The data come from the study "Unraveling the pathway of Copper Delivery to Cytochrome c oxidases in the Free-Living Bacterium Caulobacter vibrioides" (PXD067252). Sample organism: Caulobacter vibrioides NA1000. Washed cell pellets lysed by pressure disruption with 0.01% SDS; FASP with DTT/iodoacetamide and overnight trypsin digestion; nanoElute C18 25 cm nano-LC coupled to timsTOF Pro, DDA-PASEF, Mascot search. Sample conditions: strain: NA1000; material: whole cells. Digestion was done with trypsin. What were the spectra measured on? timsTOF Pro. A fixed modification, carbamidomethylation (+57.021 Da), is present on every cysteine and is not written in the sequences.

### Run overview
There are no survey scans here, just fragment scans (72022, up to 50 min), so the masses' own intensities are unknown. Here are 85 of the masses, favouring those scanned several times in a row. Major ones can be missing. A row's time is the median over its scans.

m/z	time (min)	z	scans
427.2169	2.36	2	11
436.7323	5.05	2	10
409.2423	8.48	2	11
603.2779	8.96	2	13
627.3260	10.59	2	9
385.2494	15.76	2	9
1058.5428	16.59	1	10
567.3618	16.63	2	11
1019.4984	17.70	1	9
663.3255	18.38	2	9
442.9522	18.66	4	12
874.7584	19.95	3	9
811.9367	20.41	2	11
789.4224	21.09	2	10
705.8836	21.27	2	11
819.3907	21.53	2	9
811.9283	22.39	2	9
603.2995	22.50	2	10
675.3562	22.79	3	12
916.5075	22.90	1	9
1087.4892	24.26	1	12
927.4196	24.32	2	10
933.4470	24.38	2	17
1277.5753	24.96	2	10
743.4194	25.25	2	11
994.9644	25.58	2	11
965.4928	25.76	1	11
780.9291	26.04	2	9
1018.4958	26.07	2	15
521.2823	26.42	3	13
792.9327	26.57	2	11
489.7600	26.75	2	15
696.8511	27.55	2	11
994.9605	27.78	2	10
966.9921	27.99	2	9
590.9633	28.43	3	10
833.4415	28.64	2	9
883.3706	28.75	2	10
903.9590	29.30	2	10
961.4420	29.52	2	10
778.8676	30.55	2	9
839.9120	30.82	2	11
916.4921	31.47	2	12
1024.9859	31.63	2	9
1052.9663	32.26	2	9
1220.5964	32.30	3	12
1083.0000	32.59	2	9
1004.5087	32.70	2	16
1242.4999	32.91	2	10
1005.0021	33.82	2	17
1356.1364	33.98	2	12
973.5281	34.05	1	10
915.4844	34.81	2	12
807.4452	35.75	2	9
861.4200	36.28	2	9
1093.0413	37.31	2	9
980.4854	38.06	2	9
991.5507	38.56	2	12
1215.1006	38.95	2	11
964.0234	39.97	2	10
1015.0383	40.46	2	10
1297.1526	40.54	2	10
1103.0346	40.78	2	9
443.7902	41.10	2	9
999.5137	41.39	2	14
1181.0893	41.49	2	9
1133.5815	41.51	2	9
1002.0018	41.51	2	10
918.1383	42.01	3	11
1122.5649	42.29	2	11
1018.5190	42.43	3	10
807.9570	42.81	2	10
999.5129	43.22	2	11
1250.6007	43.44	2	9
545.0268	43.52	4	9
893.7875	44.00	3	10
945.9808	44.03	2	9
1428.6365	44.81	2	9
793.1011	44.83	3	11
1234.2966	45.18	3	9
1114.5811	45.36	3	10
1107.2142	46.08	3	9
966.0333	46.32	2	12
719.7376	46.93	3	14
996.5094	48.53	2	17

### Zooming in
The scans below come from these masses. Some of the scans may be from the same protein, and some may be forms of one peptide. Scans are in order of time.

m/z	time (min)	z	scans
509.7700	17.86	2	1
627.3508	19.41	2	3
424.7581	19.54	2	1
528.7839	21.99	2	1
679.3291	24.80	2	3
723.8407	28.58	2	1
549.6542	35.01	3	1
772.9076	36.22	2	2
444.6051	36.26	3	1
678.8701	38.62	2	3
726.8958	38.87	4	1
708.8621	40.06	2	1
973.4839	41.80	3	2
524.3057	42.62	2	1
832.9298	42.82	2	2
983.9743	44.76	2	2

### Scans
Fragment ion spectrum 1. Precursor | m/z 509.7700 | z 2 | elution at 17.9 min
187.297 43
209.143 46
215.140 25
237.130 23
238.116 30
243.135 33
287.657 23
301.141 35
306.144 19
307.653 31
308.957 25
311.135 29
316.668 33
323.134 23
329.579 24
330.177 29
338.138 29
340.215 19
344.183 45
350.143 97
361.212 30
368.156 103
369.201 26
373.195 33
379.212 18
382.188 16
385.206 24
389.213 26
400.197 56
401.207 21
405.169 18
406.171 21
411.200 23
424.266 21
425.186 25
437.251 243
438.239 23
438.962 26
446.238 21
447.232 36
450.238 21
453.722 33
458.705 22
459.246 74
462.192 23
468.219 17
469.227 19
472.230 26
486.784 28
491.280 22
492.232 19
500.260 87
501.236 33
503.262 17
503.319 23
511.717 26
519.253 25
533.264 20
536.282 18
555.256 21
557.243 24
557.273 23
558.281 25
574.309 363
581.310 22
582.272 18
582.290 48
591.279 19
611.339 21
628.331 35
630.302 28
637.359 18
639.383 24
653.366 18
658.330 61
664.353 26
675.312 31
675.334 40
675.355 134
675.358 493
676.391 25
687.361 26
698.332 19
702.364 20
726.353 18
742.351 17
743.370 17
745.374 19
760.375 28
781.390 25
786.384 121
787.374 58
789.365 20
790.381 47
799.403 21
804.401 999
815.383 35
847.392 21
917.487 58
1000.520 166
Fragment ions:
437.251  y3 +VYR
574.309  y4 +H
287.657  y4++
675.358  y5 +T
804.401  y6 +E
917.487  y7 +L
459.246  y7++
215.140  b2 +TL
344.183  b3 +E
582.290  b5 +TH
658.330  y5-NH3
786.384  y6-H2O
787.374  y6-NH3
450.238  y7-H2O++
243.135  int. LE
368.156  int. ETH
400.197  int. HVY
Candidate sequences:
  TLETHVYR (very strong)
From: Two-component response regulator cenR (cenR, A0A0H3CEJ4)

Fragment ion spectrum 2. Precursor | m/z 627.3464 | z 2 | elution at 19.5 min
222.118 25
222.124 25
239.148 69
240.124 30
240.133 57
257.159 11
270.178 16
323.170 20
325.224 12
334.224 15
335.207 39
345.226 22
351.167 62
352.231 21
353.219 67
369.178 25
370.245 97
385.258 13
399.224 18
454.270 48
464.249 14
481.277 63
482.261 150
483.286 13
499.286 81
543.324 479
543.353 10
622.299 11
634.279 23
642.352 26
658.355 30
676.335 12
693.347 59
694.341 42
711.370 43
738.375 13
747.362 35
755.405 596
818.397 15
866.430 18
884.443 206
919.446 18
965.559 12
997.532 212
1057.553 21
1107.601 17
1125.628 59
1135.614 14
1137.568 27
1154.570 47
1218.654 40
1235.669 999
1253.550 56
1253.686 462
Fragment ions:
345.226  y3 +VAR
543.324  y5 +PT
658.355  y6 +D
755.405  y7 +P
884.443  y8 +E
997.532  y9 +I
1125.628  y10 +K
257.159  b2 +QK
370.245  b3 +I
499.286  b4 +E
711.370  b6 +PD
738.375  y7-NH3
866.430  y8-H2O
1107.601  y10-H2O
239.148  b2-H2O
240.133  b2-NH3
352.231  b3-H2O
353.219  b3-NH3
481.277  b4-H2O
482.261  b4-NH3
693.347  b6-H2O
694.341  b6-NH3
1253.686  prec
Candidate sequences:
  QKIEPDPTVAR (very strong)
From: Two-component response regulator cenR (cenR, A0A0H3CEJ4)

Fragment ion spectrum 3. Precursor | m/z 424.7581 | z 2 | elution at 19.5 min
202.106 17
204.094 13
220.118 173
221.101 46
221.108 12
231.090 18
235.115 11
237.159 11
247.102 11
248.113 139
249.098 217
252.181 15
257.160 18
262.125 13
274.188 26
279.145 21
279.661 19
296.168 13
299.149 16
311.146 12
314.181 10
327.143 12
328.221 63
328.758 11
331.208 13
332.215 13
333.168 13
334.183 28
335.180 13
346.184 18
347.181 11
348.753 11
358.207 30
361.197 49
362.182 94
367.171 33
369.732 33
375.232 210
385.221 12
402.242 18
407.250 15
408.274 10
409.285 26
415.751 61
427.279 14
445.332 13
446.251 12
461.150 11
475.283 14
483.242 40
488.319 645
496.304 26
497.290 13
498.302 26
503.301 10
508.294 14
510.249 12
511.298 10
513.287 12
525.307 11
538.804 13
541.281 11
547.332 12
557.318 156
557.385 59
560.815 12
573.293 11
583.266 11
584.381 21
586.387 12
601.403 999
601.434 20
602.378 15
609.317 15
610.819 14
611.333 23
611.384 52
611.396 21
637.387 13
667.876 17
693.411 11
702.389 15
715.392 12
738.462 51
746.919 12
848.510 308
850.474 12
Fragment ions:
274.188  y2 +VR
375.232  y3 +T
488.319  y4 +I
361.197  b3 +RFG
257.160  y2-NH3
358.207  y3-NH3
557.318  b5-H2O
279.661  b5-NH3++
415.751  prec-H2O++
848.510  prec
Candidate sequences:
  RFGITVR (moderate)
From: DNA polymerase III subunit alpha (dnaE1, B8GWS6), if the peptide is right

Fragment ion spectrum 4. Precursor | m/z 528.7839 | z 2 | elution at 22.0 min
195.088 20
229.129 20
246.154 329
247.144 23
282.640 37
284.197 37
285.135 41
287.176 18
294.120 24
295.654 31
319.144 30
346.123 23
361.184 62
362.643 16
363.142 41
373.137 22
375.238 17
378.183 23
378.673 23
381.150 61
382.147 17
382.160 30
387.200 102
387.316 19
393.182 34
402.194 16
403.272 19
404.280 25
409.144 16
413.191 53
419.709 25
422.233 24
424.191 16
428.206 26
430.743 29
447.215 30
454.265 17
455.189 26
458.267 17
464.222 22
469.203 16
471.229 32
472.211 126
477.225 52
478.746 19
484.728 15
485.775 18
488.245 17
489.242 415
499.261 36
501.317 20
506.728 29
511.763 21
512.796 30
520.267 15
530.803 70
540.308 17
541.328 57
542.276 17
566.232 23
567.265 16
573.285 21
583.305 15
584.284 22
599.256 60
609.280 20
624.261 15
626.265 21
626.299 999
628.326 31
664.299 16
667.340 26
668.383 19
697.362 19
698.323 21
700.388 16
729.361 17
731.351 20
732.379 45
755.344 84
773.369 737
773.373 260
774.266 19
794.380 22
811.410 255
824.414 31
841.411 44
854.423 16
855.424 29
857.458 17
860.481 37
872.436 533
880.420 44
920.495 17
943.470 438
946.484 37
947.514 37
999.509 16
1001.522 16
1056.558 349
Fragment ions:
246.154  y2 +AR
361.184  y3 +D
489.242  y4 +Q
626.299  y5 +H
773.369  y6 +F
872.436  y7 +V
943.470  y8 +A
284.197  b3 +LAV
811.410  b7
229.129  y2-NH3
471.229  y4-H2O
472.211  y4-NH3
609.280  y5-NH3
378.183  y6-H2O++
378.673  y6-NH3++
854.423  y7-H2O
428.206  y7-NH3++
794.380  b7-NH3
520.267  prec-NH3++
1056.558  prec
247.144  int. VF
285.135  int. FH
381.150  int. HQD
413.191  int. FHQ
Candidate sequences:
  LAVFHQDAR (very strong)
From: DNA polymerase III subunit alpha (dnaE1, B8GWS6)

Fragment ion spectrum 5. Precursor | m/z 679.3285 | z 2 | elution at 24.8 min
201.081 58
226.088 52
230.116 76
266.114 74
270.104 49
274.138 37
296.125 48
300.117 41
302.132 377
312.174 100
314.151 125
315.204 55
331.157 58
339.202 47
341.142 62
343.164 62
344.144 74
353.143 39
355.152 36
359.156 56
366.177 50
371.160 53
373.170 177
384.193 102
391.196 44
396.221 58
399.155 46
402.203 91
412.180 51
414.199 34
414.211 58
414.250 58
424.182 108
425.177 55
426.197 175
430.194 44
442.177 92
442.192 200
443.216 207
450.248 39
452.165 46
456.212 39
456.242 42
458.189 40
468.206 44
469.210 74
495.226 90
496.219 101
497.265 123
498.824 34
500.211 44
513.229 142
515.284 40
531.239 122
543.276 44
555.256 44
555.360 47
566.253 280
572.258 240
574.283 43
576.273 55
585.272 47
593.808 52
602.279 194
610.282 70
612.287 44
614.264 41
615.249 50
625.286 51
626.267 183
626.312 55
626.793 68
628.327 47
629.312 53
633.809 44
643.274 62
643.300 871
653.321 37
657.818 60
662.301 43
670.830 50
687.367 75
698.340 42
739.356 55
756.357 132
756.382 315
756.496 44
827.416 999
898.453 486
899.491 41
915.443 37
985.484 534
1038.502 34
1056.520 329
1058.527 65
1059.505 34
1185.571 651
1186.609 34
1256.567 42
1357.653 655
Fragment ions:
312.174  y2 +HR
443.216  y3 +M
572.258  y4 +E
643.300  y5 +A
756.382  y6 +L
827.416  y7 +A
414.211  y7++
898.453  y8 +A
985.484  y9 +S
1056.520  y10 +A
1185.571  y11 +E
302.132  b3 +TAE
373.170  b4 +A
531.239  b6 +SA
602.279  b7 +A
915.443  b10 +LAE
625.286  y5-H2O
626.267  y5-NH3
739.356  y6-NH3
1038.502  y10-H2O
442.192  b5-H2O
513.229  b6-H2O
274.138  a3
574.283  a7
1357.653  prec
359.156  int. AEAS
Candidate sequences:
  TAEASAALAEMHR (very strong)
From: DNA polymerase III subunit alpha (dnaE1, B8GWS6)

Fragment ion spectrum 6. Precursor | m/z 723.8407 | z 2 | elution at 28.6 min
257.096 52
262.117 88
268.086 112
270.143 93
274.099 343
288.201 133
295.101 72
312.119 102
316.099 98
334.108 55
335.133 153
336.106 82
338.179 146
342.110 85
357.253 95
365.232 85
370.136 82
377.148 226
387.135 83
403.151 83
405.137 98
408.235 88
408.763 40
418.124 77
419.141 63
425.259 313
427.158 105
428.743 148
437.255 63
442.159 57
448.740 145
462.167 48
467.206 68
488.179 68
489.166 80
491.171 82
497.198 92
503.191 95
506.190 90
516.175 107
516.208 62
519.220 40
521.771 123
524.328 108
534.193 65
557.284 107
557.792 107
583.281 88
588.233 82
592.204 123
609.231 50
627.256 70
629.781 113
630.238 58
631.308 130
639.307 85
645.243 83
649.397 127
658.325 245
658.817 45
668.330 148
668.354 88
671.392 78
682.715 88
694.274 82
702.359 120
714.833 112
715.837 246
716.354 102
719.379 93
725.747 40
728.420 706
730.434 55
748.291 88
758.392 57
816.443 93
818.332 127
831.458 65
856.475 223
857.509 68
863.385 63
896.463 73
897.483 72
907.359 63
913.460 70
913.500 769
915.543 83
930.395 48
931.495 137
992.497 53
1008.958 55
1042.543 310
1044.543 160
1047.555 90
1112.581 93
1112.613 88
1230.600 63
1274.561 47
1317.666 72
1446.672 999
Fragment ions:
288.201  y2 +LR
425.259  y3 +H
524.328  y4 +V
671.392  y5 +F
728.420  y6 +G
856.475  y7 +Q
428.743  y7++
913.500  y8 +G
1042.543  y9 +E
521.771  y9++
557.284  y10++ +A
658.325  y12++ +SD
334.108  b3 +MSD
405.137  b4 +A
534.193  b5 +E
408.235  y3-NH3
896.463  y8-NH3
448.740  y8-NH3++
316.099  b3-H2O
387.135  b4-H2O
516.175  b5-H2O
377.148  a4
506.190  a5
714.833  prec-H2O++
1446.672  prec
Candidate sequences:
  MSDAEGQGFVHLR (very strong)
From: DNA polymerase III subunit alpha (dnaE1, B8GWS6)

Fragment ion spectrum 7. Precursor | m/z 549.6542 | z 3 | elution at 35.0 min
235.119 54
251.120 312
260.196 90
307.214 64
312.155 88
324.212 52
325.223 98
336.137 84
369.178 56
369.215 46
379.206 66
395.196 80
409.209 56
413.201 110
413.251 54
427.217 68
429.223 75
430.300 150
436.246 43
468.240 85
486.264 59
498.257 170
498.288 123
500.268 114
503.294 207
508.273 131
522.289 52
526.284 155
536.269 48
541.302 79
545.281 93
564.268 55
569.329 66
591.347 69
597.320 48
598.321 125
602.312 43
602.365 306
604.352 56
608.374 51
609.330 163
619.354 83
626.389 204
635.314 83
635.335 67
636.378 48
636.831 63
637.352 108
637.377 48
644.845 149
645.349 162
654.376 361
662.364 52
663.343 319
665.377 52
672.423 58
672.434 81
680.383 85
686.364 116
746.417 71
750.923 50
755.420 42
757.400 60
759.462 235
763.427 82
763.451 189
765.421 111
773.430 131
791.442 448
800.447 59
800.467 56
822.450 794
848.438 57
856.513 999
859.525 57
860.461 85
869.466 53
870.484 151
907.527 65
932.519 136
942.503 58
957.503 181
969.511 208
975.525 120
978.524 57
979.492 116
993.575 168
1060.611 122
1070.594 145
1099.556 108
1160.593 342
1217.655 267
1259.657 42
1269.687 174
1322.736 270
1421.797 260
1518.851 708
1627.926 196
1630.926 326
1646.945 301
Fragment ions:
260.196  y2 +LK
430.300  y4 +AV
672.434  y6 +LE
759.462  y7 +S
856.513  y8 +P
993.575  y9 +H
604.352  y11++ +TL
1322.736  y12 +D
1421.797  y13 +V
1518.851  y14 +P
325.223  b3 +KPV
541.302  b5 +DT
654.376  b6 +L
791.442  b7 +H
975.525  b9 +PS
1217.655  b11 +LE
609.330  b11++
644.845  b12++ +A
750.923  b14++ +VL
307.214  b3-H2O
636.378  b6-H2O
637.352  b6-NH3
773.430  b7-H2O
870.484  b8-H2O
957.503  b9-H2O
1070.594  b10-H2O
626.389  a6
763.451  a7
1646.945  prec
312.155  int. PVD
413.201  int. PVDT
427.217  int. PSLE
498.257  int. PSLEA
526.284  int. PVDTL
597.320  int. PSLEAV
663.343  int. PVDTLH
645.349  b12++ isotope
Candidate sequences:
  KPVDTLHPSLEAVLK (very strong)
From: DNA polymerase III subunit alpha (dnaE1, B8GWS6)

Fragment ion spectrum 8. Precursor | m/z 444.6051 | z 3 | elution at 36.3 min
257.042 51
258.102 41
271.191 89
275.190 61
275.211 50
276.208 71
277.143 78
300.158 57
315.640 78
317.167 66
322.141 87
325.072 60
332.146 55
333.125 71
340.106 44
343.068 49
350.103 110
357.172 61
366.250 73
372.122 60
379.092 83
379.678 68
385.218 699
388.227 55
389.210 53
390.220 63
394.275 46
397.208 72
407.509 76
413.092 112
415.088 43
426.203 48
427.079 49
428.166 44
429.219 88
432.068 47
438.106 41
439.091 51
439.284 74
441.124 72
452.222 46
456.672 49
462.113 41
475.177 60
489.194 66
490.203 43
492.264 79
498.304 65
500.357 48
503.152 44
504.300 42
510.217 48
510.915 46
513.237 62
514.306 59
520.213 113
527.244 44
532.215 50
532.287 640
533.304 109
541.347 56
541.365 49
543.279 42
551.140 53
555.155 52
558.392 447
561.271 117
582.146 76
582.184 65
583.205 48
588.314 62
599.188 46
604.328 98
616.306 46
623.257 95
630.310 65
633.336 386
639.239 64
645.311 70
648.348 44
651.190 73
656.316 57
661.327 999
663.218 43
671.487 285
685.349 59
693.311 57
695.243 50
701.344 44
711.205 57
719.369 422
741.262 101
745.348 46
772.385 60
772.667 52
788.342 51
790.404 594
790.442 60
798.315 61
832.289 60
Fragment ions:
275.211  y2 +KK
558.392  y5 +GII
671.487  y6 +L
385.218  b3 +RLD
532.287  b4 +F
661.327  b5 +E
541.365  y5-NH3
271.191  y5-NH3++
633.336  a5
Candidate sequences:
  RLDFELGIIKK (very strong)
From: DNA polymerase III subunit alpha (dnaE1, B8GWS6)

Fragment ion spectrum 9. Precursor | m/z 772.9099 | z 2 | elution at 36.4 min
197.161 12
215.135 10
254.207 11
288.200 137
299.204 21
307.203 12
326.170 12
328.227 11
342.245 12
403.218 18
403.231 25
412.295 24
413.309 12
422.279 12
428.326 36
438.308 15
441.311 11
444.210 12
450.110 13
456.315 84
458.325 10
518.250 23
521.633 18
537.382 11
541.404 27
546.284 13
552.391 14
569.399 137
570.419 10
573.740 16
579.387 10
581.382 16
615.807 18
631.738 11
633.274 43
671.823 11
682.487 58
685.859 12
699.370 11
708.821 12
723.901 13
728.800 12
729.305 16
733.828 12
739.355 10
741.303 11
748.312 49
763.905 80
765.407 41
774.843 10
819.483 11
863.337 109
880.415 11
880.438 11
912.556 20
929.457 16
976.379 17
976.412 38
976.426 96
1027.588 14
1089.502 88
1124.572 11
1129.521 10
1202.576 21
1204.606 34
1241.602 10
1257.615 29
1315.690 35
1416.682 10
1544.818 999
Fragment ions:
288.200  y2 +LR
403.231  y3 +D
518.250  y4 +D
633.274  y5 +D
748.312  y6 +D
863.337  y7 +D
976.426  y8 +I
1089.502  y9 +L
1202.576  y10 +L
1315.690  y11 +L
456.315  b4
569.399  b5 +L
682.487  b6 +I
912.556  b8 +DD
1257.615  b11 +DDD
685.859  b12++ +L
438.308  b4-H2O
1124.572  b10-H2O
428.326  a4
541.404  a5
763.905  prec-H2O++
1544.818  prec
Candidate sequences:
  KTLLLIDDDDDLR (very strong)
From: Two-component response regulator cenR (cenR, A0A0H3CEJ4)

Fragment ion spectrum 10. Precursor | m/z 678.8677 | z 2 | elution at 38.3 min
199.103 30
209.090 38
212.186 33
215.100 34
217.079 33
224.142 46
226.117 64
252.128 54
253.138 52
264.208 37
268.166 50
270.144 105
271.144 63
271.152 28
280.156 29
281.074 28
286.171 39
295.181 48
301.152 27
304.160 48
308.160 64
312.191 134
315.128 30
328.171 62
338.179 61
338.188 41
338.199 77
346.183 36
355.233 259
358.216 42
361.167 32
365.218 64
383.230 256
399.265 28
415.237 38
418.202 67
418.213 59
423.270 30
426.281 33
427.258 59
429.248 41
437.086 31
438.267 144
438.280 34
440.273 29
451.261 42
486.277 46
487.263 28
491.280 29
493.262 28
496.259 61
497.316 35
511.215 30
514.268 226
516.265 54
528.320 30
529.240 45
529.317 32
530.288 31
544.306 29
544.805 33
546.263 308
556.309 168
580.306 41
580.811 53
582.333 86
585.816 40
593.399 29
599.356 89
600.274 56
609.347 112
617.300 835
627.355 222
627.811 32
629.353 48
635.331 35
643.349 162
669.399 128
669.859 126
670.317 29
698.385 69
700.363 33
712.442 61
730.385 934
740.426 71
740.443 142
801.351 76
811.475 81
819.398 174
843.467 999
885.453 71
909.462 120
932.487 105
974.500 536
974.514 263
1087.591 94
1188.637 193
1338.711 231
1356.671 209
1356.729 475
Fragment ions:
304.160  y2 +ER
418.202  y3 +N
546.263  y4 +Q
617.300  y5 +A
730.385  y6 +L
843.467  y7 +L
974.514  y8 +M
1087.591  y9 +L
544.306  y9++
1188.637  y10 +T
643.349  y11++ +P
270.144  b3 +APT
383.230  b4 +L
514.268  b5 +M
627.355  b6 +L
740.443  b7 +L
811.475  b8 +A
529.240  y4-NH3
600.274  y5-NH3
585.816  y10-H2O++
365.218  b4-H2O
496.259  b5-H2O
609.347  b6-H2O
355.233  a4
486.277  a5
599.356  a6
712.442  a7
669.859  prec-H2O++
1356.729  prec
312.191  int. PTL
358.216  int. LML
669.399  int. PTLMLL
544.805  y9++ isotope
Candidate sequences:
  APTLMLLAQNER (very strong)
From: DNA polymerase III subunit alpha (dnaE1, B8GWS6)

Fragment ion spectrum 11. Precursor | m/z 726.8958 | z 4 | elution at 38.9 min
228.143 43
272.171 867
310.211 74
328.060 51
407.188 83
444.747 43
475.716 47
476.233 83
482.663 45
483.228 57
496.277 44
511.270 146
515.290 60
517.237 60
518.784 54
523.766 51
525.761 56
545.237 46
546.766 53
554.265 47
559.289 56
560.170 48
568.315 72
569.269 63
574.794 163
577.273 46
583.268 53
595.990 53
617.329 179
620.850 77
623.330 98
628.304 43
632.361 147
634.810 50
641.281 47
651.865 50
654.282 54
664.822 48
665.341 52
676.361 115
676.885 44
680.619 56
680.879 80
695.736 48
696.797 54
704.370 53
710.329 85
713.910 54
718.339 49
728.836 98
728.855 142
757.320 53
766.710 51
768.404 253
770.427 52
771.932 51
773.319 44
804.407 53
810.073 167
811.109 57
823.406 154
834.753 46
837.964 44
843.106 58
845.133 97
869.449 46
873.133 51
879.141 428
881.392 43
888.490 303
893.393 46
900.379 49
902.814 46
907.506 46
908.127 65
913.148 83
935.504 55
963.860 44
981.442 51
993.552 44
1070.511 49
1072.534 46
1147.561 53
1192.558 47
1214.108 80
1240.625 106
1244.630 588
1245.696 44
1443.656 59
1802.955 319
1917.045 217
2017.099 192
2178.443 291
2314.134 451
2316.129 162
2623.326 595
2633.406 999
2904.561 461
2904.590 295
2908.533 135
Fragment ions:
272.171  y2 +PR
515.290  y4 +KD
888.490  y7 +PLY
444.747  y7++
935.504  y16++
710.329  b8
823.406  b9 +L
837.964  b17++
1802.955  b18 +Q
2017.099  b20 +LT
2633.406  b25
713.910  y12-H2O++
2904.561  prec
617.329  int. PLYKD
Candidate sequences:
  NASTHAAGLVIGDRPLTQLTPLYKDPR (strong)
From: DNA polymerase III subunit alpha (dnaE1, B8GWS6)
Apparently also in the isolation window: APIPVLPTVHYNMGGIPTNYHGEVVTK, charge 4, m/z 726.88; its peaks: y6 632.361, y11 1244.630, y21 2314.134, y24 2623.326

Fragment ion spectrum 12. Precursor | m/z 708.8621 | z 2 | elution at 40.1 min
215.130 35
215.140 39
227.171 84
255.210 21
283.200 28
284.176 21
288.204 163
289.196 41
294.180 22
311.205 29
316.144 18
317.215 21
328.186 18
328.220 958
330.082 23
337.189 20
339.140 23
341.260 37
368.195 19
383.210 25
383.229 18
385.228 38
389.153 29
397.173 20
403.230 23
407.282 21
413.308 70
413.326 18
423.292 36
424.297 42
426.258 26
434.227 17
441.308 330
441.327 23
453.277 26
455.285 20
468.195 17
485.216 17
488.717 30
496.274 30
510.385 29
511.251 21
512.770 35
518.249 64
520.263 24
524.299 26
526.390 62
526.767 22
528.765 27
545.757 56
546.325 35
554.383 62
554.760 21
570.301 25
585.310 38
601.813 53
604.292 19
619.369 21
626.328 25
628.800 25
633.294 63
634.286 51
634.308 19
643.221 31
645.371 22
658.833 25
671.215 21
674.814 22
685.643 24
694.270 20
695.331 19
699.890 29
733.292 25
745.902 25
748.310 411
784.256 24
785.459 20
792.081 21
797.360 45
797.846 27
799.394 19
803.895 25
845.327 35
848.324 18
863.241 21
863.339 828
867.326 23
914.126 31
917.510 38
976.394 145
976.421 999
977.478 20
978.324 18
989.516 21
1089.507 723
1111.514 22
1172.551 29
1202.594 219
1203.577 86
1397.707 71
Against scan 9, the neutral mass is about 128.10 Da lighter. Recurring here: that scan's y2, y3, y4, y6, y7, y8, y9 and y10. Moved by the same mass: that scan's b4 to 328.220 (b3 here), b5 to 441.308 (b4 here).
Fragment ions:
288.204  y2 +LR
403.230  y3 +D
518.249  y4 +D
748.310  y6 +DD
863.339  y7 +D
976.421  y8 +I
488.717  y8++
1089.507  y9 +L
1202.594  y10 +L
215.140  b2 +TL
328.220  b3 +L
441.308  b4 +L
845.327  y7-H2O
423.292  b4-H2O
1111.514  b10-H2O
455.285  int. LLID
Candidate sequences:
  TLLLIDDDDDLR (very strong)
From: Two-component response regulator cenR (cenR, A0A0H3CEJ4)

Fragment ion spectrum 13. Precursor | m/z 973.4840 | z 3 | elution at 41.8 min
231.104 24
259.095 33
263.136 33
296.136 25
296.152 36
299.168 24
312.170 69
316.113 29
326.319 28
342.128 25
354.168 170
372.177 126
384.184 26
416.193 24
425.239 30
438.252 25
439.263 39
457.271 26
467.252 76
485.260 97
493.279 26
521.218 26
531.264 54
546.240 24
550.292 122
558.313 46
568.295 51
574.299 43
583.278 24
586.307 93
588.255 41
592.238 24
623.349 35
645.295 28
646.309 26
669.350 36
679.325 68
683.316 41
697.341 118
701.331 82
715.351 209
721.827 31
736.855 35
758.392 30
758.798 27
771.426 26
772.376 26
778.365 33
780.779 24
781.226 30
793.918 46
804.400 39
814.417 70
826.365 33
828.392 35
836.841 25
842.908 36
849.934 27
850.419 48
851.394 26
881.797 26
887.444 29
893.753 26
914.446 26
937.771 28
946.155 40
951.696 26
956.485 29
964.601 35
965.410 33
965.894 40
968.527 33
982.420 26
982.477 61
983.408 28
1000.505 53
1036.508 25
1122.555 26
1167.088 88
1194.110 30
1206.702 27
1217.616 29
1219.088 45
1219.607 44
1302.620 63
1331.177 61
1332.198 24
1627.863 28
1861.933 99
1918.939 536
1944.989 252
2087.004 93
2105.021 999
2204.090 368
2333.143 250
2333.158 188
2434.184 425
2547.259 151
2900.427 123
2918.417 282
Fragment ions:
804.400  y6
849.934  y15++
1861.933  y16 +Y
1918.939  y17 +G
2105.021  y18 +W
2204.090  y19 +V
2333.143  y20 +E
1167.088  y20++
2434.184  y21 +T
2547.259  y22 +L
259.095  b2 +EE
372.177  b3 +L
485.260  b4 +L
586.307  b5 +T
715.351  b6 +E
814.417  b7 +V
1000.505  b8 +W
1122.555  b20++
2087.004  y18-H2O
354.168  b3-H2O
467.252  b4-H2O
568.295  b5-H2O
697.341  b6-H2O
982.477  b8-H2O
558.313  a5
2918.417  prec
521.218  int. WGYN
Candidate sequences:
  EELLTEVWGYNAGVTTHTLETHVYR (very strong)
From: Two-component response regulator cenR (cenR, A0A0H3CEJ4)

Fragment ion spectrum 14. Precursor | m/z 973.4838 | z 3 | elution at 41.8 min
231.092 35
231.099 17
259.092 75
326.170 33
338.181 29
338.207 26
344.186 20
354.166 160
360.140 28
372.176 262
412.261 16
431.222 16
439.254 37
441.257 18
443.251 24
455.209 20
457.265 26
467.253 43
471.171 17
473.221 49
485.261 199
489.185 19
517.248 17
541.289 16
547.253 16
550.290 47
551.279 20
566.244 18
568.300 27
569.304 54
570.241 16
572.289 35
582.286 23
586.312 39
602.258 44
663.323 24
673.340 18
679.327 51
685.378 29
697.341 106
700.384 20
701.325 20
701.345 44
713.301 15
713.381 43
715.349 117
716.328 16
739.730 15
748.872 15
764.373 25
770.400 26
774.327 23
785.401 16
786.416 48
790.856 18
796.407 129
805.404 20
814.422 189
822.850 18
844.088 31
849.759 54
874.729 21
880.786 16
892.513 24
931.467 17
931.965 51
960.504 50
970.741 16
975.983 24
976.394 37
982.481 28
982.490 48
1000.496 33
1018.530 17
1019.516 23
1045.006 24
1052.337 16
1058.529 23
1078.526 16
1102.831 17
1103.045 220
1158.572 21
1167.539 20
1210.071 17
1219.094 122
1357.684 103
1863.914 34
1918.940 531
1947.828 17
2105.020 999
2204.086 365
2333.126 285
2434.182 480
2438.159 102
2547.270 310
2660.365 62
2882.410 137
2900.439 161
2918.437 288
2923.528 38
The same precursor as scan 13 and at about the same time. Recurring here: scan 13's b7, b8, y17, y18, y19, y20, y21 and y22.
Fragment ions:
338.181  y2 +YR
1018.530  y8
1357.684  y11 +TTH
931.467  y16++
1918.940  y17 +G
2105.020  y18 +W
2204.086  y19 +V
2333.126  y20 +E
2434.182  y21 +T
2547.270  y22 +L
849.759  y22+++
2660.365  y23 +L
259.092  b2 +EE
372.176  b3 +L
485.261  b4 +L
586.312  b5 +T
715.349  b6 +E
814.422  b7 +V
1000.496  b8 +W
748.872  y13-NH3++
1158.572  y20-NH3++
354.166  b3-H2O
467.253  b4-H2O
568.300  b5-H2O
697.341  b6-H2O
796.407  b7-H2O
982.490  b8-H2O
231.099  a2
344.186  a3
457.265  a4
2918.437  prec
443.251  int. LTEV
Candidate sequences:
  EELLTEVWGYNAGVTTHTLETHVYR (strong)
From: Two-component response regulator cenR (cenR, A0A0H3CEJ4)

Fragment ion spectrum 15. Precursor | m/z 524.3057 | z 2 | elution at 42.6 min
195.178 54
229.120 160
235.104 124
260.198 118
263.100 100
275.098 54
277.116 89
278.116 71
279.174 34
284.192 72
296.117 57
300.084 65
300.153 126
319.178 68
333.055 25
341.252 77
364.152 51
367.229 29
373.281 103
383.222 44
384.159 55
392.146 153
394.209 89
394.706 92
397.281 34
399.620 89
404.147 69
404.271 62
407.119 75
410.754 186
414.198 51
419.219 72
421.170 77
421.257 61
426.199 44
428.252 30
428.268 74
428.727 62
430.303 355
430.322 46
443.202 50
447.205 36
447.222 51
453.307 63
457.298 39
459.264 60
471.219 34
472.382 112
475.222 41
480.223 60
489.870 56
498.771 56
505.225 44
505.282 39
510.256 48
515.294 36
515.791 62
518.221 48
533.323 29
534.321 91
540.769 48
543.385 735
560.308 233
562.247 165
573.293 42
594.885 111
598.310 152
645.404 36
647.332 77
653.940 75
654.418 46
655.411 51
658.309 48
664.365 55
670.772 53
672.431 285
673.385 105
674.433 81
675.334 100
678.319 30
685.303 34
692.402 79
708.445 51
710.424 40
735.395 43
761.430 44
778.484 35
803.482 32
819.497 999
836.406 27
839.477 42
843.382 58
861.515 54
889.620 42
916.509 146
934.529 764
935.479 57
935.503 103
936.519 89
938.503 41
Fragment ions:
260.198  y2 +IK
373.281  y3 +I
430.303  y4 +G
543.385  y5 +L
672.431  y6 +E
819.497  y7 +F
934.529  y8 +D
229.120  b2 +LD
505.225  b4 +FE
675.334  b6 +LG
654.418  y6-H2O
655.411  y6-NH3
916.509  y8-H2O
515.294  prec-H2O++
515.791  prec-NH3++
277.116  int. FE
300.153  int. ELG
392.146  int. DFE
397.281  int. LGII
447.222  int. FELG
Candidate sequences:
  LDFELGIIK (very strong)
From: DNA polymerase III subunit alpha (dnaE1, B8GWS6)

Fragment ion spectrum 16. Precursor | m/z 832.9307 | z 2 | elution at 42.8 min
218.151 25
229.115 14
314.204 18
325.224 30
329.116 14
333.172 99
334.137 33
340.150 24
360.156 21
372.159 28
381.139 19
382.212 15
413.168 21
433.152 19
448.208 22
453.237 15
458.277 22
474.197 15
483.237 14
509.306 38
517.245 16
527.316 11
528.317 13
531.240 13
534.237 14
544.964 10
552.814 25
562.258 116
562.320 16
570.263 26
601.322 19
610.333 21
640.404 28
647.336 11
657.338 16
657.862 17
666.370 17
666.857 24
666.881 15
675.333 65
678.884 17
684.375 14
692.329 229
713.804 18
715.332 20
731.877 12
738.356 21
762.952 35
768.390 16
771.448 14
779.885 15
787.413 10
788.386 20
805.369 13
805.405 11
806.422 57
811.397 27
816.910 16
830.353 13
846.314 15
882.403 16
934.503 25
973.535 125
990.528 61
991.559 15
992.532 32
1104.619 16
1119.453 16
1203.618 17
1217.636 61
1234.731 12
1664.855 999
Fragment ions:
218.151  y2 +AK
333.172  y3 +D
448.208  y4 +D
692.329  y6 +PF
805.405  y7 +L
990.528  y9 +GK
666.370  y12++ +IDL
334.137  b3 +GFE
562.258  b5 +ID
675.333  b6 +L
973.535  b9 +GKL
1217.636  b11 +PF
666.857  b12++ +D
787.413  y7-H2O
788.386  y7-NH3
657.862  y12-NH3++
1664.855  prec
360.156  int. PFD
Candidate sequences:
  GFEIDLGKLPFDDAK (very strong)
From: DNA polymerase III subunit alpha (dnaE1, B8GWS6)

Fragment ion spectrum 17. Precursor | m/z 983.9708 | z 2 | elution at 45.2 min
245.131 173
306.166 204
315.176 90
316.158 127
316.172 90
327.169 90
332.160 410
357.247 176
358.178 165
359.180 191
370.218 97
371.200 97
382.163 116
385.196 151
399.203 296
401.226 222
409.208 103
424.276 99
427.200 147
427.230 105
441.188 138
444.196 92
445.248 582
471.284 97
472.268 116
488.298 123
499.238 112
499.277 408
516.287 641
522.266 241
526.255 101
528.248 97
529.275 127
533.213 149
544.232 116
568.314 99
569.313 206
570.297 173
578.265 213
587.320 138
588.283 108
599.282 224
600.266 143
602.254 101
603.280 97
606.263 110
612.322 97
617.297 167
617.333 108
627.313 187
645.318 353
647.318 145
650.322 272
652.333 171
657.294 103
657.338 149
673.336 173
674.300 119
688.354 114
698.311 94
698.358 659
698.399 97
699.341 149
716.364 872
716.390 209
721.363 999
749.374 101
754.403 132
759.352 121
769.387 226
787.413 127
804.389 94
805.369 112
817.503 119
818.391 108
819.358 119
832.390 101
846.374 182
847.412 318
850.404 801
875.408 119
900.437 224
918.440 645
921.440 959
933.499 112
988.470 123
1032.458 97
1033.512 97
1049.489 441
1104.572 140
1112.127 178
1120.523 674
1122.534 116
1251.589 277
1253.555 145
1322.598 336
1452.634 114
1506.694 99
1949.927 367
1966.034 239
Fragment ions:
522.266  y4
650.322  y6 +GA
721.363  y7 +A
850.404  y8 +E
921.440  y9 +A
1049.489  y10 +Q
1120.523  y11 +A
1251.589  y12 +M
1322.598  y13 +A
818.391  y16++ +LAE
332.160  b3 +TVM
445.248  b4 +L
516.287  b5 +A
645.318  b6 +E
716.364  b7 +A
847.412  b8 +M
918.440  b9 +A
832.390  y8-H2O
1032.458  y10-NH3
617.297  y12-H2O++
875.408  y17-NH3++
427.230  b4-H2O
627.313  b6-H2O
698.358  b7-H2O
900.437  b9-H2O
617.333  a6
245.131  int. ML
Candidate sequences:
  TVMLAEAMAQAEAGAEAFR (very strong)
From: DNA polymerase III subunit alpha (dnaE1, B8GWS6)

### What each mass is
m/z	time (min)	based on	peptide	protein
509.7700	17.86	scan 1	TLETHVYR	cenR
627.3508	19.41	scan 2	QKIEPDPTVAR	cenR
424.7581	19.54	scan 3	RFGITVR (uncertain)	dnaE1, if the peptide is right
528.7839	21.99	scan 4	LAVFHQDAR	dnaE1
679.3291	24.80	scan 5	TAEASAALAEMHR	dnaE1
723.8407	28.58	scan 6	MSDAEGQGFVHLR	dnaE1
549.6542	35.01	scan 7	KPVDTLHPSLEAVLK	dnaE1
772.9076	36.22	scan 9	KTLLLIDDDDDLR	cenR
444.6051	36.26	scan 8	RLDFELGIIKK	dnaE1
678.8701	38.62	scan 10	APTLMLLAQNER	dnaE1
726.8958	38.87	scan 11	NASTHAAGLVIGDRPLTQLTPLYKDPR	dnaE1
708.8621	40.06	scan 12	TLLLIDDDDDLR	cenR
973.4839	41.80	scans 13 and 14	EELLTEVWGYNAGVTTHTLETHVYR	cenR
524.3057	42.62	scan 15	LDFELGIIK	dnaE1
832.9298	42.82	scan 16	GFEIDLGKLPFDDAK	dnaE1
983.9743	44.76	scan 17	TVMLAEAMAQAEAGAEAFR	dnaE1

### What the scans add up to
- Scans 1, 2, 9, 12, 13 and 14: 5 peptides of Two-component response regulator cenR (cenR, A0A0H3CEJ4). These scans cover residues 5-17, 178-202 and 205-215 of its 228 residues.
- Scans 4, 5, 6, 7, 8, 10, 11, 15, 16 and 17: 10 peptides of DNA polymerase III subunit alpha (dnaE1, B8GWS6). These scans cover residues 1-13, 89-100, 156-168, 327-337, 512-538, 581-595, 657-671, 790-798 and 967-985 of its 1143 residues. Scan 3 may belong here too.